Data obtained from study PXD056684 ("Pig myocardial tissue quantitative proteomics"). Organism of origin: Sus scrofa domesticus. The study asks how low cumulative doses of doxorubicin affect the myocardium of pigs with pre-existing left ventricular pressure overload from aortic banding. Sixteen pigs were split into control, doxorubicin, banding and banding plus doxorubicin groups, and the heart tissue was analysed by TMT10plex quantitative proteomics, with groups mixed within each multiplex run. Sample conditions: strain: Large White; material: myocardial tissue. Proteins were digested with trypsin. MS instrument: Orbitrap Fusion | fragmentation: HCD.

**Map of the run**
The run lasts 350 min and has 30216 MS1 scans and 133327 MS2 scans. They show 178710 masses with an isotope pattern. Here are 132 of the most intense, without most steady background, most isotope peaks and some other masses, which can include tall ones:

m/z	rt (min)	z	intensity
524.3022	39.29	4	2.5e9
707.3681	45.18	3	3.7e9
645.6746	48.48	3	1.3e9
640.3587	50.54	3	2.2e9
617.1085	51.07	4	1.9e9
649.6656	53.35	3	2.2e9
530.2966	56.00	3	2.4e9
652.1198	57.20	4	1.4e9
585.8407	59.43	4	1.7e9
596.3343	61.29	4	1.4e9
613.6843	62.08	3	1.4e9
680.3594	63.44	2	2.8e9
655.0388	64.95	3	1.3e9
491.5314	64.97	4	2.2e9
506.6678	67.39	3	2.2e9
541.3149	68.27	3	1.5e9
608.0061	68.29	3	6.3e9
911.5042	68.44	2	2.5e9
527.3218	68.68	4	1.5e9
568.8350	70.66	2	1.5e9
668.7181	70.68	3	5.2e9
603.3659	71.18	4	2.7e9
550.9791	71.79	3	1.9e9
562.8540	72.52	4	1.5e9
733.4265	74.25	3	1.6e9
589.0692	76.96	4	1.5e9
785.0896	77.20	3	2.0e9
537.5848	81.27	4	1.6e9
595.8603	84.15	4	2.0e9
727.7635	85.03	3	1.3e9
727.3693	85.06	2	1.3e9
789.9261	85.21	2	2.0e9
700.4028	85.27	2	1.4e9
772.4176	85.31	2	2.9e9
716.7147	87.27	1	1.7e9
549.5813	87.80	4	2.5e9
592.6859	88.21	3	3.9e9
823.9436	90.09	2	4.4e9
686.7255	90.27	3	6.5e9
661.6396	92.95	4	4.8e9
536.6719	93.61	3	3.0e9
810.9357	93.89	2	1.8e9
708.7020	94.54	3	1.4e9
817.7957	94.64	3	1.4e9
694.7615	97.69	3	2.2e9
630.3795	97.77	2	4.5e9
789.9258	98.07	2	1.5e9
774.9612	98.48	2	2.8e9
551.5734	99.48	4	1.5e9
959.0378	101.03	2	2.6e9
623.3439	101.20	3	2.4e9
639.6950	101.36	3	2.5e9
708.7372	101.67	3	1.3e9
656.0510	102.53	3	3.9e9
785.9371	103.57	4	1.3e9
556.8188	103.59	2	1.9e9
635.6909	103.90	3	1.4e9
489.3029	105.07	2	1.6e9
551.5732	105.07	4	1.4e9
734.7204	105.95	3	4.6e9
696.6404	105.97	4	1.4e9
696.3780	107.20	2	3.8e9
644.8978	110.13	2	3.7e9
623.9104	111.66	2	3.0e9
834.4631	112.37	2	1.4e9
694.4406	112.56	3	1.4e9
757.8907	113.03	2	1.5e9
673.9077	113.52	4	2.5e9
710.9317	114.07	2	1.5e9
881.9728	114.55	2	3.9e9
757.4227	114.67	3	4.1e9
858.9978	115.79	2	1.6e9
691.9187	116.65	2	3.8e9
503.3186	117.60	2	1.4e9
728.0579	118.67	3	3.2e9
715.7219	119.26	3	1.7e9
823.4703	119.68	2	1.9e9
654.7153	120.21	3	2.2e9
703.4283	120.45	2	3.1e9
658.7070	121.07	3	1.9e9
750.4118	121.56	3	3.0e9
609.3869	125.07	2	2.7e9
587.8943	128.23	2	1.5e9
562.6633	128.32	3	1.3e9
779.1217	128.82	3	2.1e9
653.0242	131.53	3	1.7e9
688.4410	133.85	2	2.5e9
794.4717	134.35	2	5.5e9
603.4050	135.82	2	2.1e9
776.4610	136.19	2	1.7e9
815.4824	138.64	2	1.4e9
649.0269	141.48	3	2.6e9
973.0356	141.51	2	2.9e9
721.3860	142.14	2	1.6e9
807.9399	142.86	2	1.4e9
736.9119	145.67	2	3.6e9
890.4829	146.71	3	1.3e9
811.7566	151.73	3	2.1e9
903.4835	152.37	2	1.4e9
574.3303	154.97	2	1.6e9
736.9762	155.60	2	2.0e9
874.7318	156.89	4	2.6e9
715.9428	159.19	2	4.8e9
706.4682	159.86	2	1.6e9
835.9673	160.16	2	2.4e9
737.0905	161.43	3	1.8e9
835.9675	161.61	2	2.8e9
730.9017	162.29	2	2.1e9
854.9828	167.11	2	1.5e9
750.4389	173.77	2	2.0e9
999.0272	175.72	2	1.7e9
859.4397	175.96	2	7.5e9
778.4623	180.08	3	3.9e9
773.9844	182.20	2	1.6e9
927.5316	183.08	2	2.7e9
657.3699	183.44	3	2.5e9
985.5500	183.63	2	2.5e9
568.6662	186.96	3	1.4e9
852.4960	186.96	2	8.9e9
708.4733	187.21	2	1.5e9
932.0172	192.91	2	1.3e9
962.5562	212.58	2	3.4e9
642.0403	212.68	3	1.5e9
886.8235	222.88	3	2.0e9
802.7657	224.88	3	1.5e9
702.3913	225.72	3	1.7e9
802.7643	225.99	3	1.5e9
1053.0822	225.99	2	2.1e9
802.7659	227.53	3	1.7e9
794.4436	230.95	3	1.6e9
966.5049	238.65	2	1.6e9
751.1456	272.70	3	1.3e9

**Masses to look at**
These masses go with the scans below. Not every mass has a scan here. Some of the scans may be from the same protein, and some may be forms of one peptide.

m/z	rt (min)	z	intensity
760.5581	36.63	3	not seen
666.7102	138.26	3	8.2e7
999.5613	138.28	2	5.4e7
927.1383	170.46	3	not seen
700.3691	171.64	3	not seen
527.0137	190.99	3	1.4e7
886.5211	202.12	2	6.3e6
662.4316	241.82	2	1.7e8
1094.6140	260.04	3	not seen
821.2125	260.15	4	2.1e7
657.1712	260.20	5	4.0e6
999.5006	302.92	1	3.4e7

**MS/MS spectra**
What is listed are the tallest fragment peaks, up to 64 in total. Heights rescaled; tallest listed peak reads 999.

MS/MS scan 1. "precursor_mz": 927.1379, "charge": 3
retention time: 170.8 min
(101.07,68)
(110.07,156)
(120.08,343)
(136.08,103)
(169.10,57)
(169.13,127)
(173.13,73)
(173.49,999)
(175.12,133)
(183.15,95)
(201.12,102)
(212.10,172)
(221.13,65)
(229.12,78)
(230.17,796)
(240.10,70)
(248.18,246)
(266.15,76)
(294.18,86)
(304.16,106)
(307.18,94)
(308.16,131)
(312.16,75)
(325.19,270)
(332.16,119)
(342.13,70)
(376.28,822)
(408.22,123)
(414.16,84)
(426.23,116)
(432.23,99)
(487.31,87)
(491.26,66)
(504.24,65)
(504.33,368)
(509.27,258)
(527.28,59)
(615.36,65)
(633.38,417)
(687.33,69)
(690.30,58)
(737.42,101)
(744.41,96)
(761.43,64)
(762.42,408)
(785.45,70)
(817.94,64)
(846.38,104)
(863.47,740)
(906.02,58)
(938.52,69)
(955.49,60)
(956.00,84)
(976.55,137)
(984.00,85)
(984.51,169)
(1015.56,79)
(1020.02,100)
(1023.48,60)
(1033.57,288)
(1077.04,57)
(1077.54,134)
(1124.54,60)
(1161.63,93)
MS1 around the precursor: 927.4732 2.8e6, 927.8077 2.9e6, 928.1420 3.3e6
Fragment ions:
- imm. Q, 101.07
- imm. F, 120.08
- internal LS-28, 173.13
- internal LS, 201.12
- b2, 212.10
- internal VE, 229.12
- whole tag, 230.17
- b3-18, 307.18
- b3-17, 308.16
- b3, 325.19
- y1, 376.28
- b4-18, 408.22
- b4, 426.23
- y5^2, 432.23
- y2-17, 487.31
- y2, 504.33
- b5-18, 509.27
- b5, 527.28
- y3-18, 615.36
- y3, 633.38
- b7, 737.42
- y4-18, 744.41
- y4, 762.42
- y5, 863.47
- y6, 976.55
- y7-18, 1015.56
- b10-18, 1023.48
- y7, 1033.57
- b11-18, 1124.54
- y9, 1161.63
Proposed sequence: NPLTTPLSGC(cam)TFTVEGAGLTEEQK(tmt)
Certainty: confident

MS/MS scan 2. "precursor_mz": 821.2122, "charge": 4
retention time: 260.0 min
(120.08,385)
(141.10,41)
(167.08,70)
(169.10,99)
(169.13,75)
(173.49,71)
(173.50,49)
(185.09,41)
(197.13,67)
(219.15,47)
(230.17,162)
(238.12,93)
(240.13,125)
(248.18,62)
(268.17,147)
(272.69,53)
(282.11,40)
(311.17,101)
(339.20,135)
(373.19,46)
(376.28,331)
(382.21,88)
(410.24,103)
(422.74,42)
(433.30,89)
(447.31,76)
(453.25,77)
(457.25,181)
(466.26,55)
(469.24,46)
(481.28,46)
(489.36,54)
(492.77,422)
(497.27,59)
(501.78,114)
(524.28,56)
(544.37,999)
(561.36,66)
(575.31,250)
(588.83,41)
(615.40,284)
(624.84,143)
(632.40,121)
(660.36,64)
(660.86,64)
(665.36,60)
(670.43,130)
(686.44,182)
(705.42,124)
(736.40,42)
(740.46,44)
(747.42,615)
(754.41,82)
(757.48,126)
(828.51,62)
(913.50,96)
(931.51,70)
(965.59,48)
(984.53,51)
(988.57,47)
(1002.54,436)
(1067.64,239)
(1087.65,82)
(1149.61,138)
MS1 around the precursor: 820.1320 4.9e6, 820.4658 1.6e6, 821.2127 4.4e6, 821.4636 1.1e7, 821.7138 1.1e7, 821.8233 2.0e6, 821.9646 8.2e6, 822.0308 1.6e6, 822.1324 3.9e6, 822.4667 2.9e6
Fragment ions:
- imm. F, 120.08
- internal AP-28, 141.10
- internal PS-18, 167.08
- internal AP, 169.10
- internal PV-28, 169.13
- internal PS, 185.09
- internal PV, 197.13
- whole tag, 230.17
- internal AAP, 240.13
- internal APV, 268.17
- y3^2, 272.69
- internal AAAP, 311.17
- internal AAPV, 339.20
- y1, 376.28
- internal PAAAA, 382.21
- internal PVAAA, 410.24
- y2, 447.31
- internal PAAAAA, 453.25
- y3, 544.37
- b3, 561.36
- y4, 615.40
- b4, 632.40
- y5, 686.44
- b5, 747.42
- y6, 757.48
- y7, 828.51
- b7-18, 913.50
- b7, 931.51
- b8-18, 984.53
- b8, 1002.54
- y10, 1067.64
- b9, 1149.61
Proposed sequence: (tmt)-AFLADPSAFVAAAPVAAATTAAPAAAAAAPAK(tmt)
Certainty: fairly confident

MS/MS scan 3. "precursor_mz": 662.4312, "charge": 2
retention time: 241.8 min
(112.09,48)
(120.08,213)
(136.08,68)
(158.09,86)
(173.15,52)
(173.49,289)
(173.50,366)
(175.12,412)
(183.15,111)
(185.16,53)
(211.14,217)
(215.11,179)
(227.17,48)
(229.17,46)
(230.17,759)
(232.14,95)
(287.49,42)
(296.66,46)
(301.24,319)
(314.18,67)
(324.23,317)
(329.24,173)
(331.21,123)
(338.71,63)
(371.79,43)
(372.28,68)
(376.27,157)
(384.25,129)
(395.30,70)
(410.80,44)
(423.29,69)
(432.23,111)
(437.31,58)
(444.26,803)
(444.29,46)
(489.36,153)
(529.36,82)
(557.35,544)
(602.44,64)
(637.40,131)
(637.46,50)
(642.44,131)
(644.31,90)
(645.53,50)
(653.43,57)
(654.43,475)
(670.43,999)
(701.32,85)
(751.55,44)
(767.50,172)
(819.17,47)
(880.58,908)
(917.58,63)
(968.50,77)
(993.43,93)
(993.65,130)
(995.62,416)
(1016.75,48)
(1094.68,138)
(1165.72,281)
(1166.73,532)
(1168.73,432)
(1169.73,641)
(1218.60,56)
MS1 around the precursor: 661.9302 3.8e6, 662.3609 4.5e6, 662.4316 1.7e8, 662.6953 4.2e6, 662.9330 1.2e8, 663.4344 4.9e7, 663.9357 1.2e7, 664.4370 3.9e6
Fragment ions:
- imm. R-17, 112.09
- y1-17, 158.09
- y1, 175.12
- internal LP-28, 183.15
- internal LP, 211.14
- y2-17, 215.11
- internal LL, 227.17
- whole tag, 230.17
- y2, 232.14
- a1, 301.24
- y3-17, 314.18
- internal LLP, 324.23
- b1, 329.24
- y3, 331.21
- internal PLLV, 423.29
- internal LLPL, 437.31
- b2, 444.26
- y4, 444.29
- a3, 529.36
- b3, 557.35
- y6-17, 637.40
- a4, 642.44
- prec-18^2, 653.43
- y6, 654.43
- b4, 670.43
- y7, 767.50
- b7, 993.65
- y9, 995.62
Proposed sequence: (tmt)-VDLLPLLVGR
Certainty: confident

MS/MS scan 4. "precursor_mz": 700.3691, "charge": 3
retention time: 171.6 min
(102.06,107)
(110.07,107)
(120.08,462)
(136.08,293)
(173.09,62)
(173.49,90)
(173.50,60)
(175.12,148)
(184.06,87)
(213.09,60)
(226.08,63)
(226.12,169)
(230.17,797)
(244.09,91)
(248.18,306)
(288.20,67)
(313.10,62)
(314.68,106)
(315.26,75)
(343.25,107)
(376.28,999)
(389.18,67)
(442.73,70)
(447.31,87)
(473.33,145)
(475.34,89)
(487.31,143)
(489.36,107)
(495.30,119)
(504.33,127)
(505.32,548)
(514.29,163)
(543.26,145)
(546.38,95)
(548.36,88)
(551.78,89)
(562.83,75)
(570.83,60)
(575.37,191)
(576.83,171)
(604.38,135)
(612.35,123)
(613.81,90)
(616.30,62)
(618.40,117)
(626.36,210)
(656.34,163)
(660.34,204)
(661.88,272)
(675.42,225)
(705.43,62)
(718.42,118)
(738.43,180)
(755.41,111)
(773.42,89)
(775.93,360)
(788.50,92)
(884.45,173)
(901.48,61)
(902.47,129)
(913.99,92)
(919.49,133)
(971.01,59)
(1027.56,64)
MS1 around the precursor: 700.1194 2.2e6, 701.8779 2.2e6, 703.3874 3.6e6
Fragment ions: no assignments
Proposed sequence: unidentified

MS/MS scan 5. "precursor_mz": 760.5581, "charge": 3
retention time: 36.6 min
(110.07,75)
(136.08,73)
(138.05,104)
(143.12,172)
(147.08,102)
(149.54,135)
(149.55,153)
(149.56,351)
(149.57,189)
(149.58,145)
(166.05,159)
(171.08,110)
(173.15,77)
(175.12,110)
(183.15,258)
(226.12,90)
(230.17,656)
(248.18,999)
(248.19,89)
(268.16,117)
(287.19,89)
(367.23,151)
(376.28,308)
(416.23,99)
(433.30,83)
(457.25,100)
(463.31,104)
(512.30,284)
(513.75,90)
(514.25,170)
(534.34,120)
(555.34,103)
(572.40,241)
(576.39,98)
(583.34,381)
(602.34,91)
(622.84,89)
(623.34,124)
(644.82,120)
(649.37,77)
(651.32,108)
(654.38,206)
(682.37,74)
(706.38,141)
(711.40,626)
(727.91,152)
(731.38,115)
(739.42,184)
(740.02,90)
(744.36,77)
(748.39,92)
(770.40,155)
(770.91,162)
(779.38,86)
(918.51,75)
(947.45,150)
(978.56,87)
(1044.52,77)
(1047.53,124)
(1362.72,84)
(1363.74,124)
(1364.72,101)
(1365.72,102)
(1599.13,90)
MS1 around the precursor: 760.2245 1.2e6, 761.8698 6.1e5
Fragment ions: no assignments
Proposed sequence: unassigned

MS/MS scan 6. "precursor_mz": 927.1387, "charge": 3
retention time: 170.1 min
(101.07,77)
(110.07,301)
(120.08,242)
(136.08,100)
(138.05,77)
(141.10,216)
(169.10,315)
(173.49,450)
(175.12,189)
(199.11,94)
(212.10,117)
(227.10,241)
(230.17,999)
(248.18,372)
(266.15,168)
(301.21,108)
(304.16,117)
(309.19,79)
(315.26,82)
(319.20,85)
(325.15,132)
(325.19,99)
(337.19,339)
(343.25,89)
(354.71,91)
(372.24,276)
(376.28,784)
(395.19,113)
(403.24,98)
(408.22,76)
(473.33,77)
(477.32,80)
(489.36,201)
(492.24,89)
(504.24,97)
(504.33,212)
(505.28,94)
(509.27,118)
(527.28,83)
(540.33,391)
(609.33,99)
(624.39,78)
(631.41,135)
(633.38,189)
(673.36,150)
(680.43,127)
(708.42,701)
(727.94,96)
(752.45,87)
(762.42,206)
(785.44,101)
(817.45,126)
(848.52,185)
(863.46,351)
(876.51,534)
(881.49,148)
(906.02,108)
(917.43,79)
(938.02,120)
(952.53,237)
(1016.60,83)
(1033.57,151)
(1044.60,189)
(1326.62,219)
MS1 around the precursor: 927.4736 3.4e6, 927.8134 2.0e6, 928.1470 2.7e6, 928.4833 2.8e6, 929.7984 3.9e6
Same precursor as scan 1. Shared peaks include scan 1's b3, b5, y1, y2, y3, y4, y5 and y7.
Fragment ions:
- imm. Q, 101.07
- imm. F, 120.08
- b2, 212.10
- whole tag, 230.17
- b3, 325.19
- y1, 376.28
- b4-18, 408.22
- y2, 504.33
- b5-18, 509.27
- b5, 527.28
- y3, 633.38
- y4, 762.42
- y5, 863.46
- y7, 1033.57
Proposed sequence: NPLTTPLSGC(cam)TFTVEGAGLTEEQK(tmt)
Certainty: fairly confident

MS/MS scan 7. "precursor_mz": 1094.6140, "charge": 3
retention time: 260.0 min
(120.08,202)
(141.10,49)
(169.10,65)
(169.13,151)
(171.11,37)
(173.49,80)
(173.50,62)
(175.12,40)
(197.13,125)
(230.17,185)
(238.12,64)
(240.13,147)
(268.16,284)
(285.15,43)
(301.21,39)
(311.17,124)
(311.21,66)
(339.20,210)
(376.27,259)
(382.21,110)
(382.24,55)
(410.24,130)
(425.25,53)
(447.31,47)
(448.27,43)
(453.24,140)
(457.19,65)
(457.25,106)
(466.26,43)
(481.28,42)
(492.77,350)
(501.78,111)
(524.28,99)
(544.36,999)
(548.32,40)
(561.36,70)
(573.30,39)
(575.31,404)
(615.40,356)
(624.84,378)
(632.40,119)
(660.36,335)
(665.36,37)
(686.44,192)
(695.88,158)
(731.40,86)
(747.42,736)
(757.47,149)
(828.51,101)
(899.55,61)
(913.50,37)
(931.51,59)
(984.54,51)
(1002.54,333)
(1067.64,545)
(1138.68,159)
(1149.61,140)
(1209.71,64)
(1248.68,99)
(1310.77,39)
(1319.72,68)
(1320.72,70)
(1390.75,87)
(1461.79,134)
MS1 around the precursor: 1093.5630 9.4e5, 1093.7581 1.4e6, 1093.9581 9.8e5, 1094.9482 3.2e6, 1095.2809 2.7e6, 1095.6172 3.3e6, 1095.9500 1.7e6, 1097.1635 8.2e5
Same neutral mass as scan 2, in a different charge state and at about the same time. Shared peaks include scan 2's y1, y2, y3, y4, y5, y6, y7 and y10.
Fragment ions:
- imm. F, 120.08
- internal AP-28, 141.10
- internal AP, 169.10
- internal PV-28, 169.13
- internal VA, 171.11
- internal PV, 197.13
- whole tag, 230.17
- internal AAP, 240.13
- internal APV, 268.16
- internal AAAA, 285.15
- b1, 301.21
- internal AAAP, 311.17
- internal AAPV, 339.20
- y1, 376.27
- internal PAAAA, 382.21
- internal PVAAA, 410.24
- y2, 447.31
- b2, 448.27
- internal PAAAAA, 453.24
- y3, 544.36
- b3, 561.36
- internal PSAFVA, 573.30
- y4, 615.40
- b4, 632.40
- y5, 686.44
- b5, 747.42
- y6, 757.47
- y7, 828.51
- y8, 899.55
- b7-18, 913.50
- b7, 931.51
- b8-18, 984.54
- b8, 1002.54
- y10, 1067.64
- y11, 1138.68
- b9, 1149.61
- y12, 1209.71
- b10, 1248.68
- y13, 1310.77
- b11, 1319.72
- b11 isotope, 1320.72
- b12, 1390.75
- b13, 1461.79
Proposed sequence: (tmt)-AFLADPSAFVAAAPVAAATTAAPAAAAAAPAK(tmt)
Certainty: confident

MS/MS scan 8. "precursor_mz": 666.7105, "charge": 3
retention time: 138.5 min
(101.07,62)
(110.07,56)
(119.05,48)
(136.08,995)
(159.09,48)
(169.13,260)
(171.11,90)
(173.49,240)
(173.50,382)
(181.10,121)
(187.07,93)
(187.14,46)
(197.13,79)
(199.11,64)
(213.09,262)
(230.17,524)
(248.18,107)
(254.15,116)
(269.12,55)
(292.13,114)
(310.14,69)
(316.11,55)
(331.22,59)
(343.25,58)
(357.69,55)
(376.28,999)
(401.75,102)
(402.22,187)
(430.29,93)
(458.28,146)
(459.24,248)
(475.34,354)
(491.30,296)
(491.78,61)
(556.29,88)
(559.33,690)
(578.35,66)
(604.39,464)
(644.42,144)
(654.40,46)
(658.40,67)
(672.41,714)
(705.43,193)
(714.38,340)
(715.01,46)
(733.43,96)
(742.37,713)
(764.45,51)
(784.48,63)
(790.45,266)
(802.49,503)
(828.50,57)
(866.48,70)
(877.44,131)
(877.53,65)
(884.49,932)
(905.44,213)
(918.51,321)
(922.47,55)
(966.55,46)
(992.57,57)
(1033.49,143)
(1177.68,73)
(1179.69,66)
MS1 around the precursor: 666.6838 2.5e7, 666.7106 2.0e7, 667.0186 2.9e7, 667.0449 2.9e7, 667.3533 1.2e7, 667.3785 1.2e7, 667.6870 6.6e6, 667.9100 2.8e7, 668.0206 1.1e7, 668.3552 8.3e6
Fragment ions:
- whole tag, 230.17
- internal PVG, 254.15
- internal PDP, 310.14
- internal GEE, 316.11
- b1, 331.22
- y1, 376.28
- b2, 430.29
- y2, 475.34
- b3, 559.33
- y3, 604.39
- a4, 644.42
- b4-18, 654.40
- b4, 672.41
- y4, 733.43
- y5, 790.45
- b6-18, 866.48
- b6, 884.49
- y7, 918.51
Proposed sequence: (tmt)-TVEIPDPVGAGEEVK(tmt)
Certainty: confident
Likely interfering peptide: (tmt)-GDGPWYQYPTIDK(tmt) (3+), giving b2 402.22, b3 459.24, y2 491.30, b4 556.29, y4 705.43, b5 742.37, y5 802.49, b6 905.44, b7 1033.49

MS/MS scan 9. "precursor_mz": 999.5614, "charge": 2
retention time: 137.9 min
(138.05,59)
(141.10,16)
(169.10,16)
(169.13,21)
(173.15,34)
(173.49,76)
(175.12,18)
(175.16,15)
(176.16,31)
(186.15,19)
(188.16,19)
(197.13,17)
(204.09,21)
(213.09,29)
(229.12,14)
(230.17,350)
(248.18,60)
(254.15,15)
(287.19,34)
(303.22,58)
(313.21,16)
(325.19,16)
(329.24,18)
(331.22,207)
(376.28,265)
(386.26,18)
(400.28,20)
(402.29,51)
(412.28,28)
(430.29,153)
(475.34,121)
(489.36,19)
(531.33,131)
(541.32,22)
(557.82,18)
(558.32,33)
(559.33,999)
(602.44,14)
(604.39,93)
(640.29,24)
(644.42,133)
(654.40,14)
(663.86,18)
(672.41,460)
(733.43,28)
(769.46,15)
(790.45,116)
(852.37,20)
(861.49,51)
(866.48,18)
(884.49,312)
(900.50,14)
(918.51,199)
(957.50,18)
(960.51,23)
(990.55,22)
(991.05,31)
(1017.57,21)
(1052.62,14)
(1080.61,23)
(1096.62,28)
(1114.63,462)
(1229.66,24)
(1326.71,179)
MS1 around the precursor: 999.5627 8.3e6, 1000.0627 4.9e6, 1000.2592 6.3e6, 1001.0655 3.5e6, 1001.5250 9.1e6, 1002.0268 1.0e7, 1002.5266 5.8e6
Same neutral mass as scan 8, in a different charge state. Shared peaks include scan 8's b4, b6, y1, y2, y3, y4, y5 and y7.
Fragment ions:
- internal PV-28, 169.13
- internal PV, 197.13
- internal PD, 213.09
- internal VE, 229.12
- whole tag, 230.17
- internal PVG, 254.15
- a1, 303.22
- internal PVGA, 325.19
- b1, 331.22
- y1, 376.28
- a2, 402.29
- b2-18, 412.28
- b2, 430.29
- y2, 475.34
- a3, 531.33
- b3-18, 541.32
- y9^2, 557.82
- b3, 559.33
- y3, 604.39
- a4, 644.42
- b4-18, 654.40
- y11^2, 663.86
- b4, 672.41
- y4, 733.43
- b5, 769.46
- y5, 790.45
- y6, 861.49
- b6-18, 866.48
- b6, 884.49
- y7-18, 900.50
- y7, 918.51
- prec-18^2, 990.55
- prec-17^2, 991.05
- y8, 1017.57
- a8, 1052.62
- b8, 1080.61
- y9-18, 1096.62
- y9, 1114.63
- y10, 1229.66
- y11, 1326.71
Proposed sequence: (tmt)-TVEIPDPVGAGEEVK(tmt)
Certainty: confident

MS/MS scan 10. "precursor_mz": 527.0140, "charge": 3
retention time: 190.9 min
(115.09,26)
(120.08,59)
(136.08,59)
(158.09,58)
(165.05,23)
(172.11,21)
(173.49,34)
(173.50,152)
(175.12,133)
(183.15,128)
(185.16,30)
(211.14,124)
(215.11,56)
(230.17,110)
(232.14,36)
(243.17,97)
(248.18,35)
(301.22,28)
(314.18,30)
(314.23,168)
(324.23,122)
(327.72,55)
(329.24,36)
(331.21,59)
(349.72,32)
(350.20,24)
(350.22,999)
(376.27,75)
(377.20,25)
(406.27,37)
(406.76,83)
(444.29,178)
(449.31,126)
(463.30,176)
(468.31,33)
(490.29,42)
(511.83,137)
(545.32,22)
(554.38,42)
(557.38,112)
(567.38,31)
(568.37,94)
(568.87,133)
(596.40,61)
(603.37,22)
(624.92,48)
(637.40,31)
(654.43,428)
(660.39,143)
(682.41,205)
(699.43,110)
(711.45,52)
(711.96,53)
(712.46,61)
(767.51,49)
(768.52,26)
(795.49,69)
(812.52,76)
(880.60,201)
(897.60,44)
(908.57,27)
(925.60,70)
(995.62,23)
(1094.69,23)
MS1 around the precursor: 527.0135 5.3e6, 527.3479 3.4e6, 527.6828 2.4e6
Against scan 3, the neutral mass is about 255.17 Da heavier. Shared peaks include scan 3's b1, y1, y2, y3, y4, y6, y7 and y9. Shifted by that mass: that scan's b2 to 699.43 (b4 here), b3 to 812.52 (b5 here), b4 to 925.60 (b6 here).
Fragment ions:
- y1-17, 158.09
- y1, 175.12
- internal LP-28, 183.15
- internal LP, 211.14
- y2-17, 215.11
- whole tag, 230.17
- y2, 232.14
- b2^2, 243.17
- y3-17, 314.18
- internal LLP, 324.23
- y6^2, 327.72
- b1, 329.24
- y3, 331.21
- b4^2, 350.22
- b5^2, 406.76
- y4, 444.29
- b6^2, 463.30
- b2-17, 468.31
- b7^2, 511.83
- y5, 557.38
- b3-17, 567.38
- b8^2, 568.37
- b9^2, 624.92
- y6-17, 637.40
- y6, 654.43
- b4-17, 682.41
- b4, 699.43
- y7, 767.51
- b5-17, 795.49
- b5, 812.52
- y8, 880.60
- a6, 897.60
- b6-17, 908.57
- b6, 925.60
- y9, 995.62
- y10, 1094.69
Proposed sequence: (tmt)-VRVDLLPLLVGR
Certainty: confident

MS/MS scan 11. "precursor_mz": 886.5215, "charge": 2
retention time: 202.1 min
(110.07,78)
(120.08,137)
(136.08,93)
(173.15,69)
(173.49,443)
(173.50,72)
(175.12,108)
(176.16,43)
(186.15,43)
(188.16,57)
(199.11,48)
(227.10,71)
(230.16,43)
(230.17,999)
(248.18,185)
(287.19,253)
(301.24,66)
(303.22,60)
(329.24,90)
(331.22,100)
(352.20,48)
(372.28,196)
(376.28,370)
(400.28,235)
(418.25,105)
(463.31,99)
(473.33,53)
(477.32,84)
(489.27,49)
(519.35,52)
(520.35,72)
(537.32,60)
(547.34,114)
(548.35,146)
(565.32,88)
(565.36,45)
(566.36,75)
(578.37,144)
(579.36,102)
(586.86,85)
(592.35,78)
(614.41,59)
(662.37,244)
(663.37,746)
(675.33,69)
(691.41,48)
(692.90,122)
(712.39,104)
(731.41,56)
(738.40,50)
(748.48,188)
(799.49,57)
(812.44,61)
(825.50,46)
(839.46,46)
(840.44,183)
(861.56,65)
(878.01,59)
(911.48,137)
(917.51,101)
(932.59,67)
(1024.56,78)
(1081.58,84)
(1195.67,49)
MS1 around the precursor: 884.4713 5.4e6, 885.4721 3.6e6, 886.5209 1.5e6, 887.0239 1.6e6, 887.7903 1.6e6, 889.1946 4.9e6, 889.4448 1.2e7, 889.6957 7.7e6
Fragment ions:
- imm. F, 120.08
- whole tag, 230.17
- a1, 303.22
- b1, 331.22
- y1, 376.28
- b2, 418.25
- y2, 477.32
- a3, 537.32
- b3, 565.32
- y3, 578.37
- b4, 712.39
- y5, 748.48
- a5, 812.44
- b5, 840.44
- y6, 861.56
- prec-17^2, 878.01
- b6, 911.48
- y7, 932.59
- b7, 1024.56
- b8, 1081.58
Proposed sequence: (tmt)-TSFFQALGITTK(tmt)
Certainty: confident

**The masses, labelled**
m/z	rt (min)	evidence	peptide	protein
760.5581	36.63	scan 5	unknown	-
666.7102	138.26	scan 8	(tmt)-TVEIPDPVGAGEEVK(tmt)	TGM2
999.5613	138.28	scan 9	(tmt)-TVEIPDPVGAGEEVK(tmt)	TGM2
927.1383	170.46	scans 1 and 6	NPLTTPLSGC(cam)TFTVEGAGLTEEQK(tmt)	TGM2
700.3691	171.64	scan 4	unknown	-
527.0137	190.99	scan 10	(tmt)-VRVDLLPLLVGR	TGM2
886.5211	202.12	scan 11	(tmt)-TSFFQALGITTK(tmt)	RPLP0
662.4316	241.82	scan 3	(tmt)-VDLLPLLVGR	TGM2
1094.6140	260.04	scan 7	(tmt)-AFLADPSAFVAAAPVAAATTAAPAAAAAAPAK(tmt)	RPLP0
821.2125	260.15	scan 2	(tmt)-AFLADPSAFVAAAPVAAATTAAPAAAAAAPAK(tmt)	RPLP0
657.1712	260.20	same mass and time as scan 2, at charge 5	(tmt)-AFLADPSAFVAAAPVAAATTAAPAAAAAAPAK(tmt)	RPLP0
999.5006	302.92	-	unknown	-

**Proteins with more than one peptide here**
- Scans 1, 3, 6, 8, 9 and 10: 4 peptides of Protein-glutamine gamma-glutamyltransferase 2 (TGM2, A0A0B8RZZ6). These scans cover residues 611-661 of its 687 residues.
- Scans 2, 7 and 11: 2 peptides of Large ribosomal subunit protein uL10 (RPLP0, Q29214). These scans cover residues 135-146 and 267-298 of its 318 residues.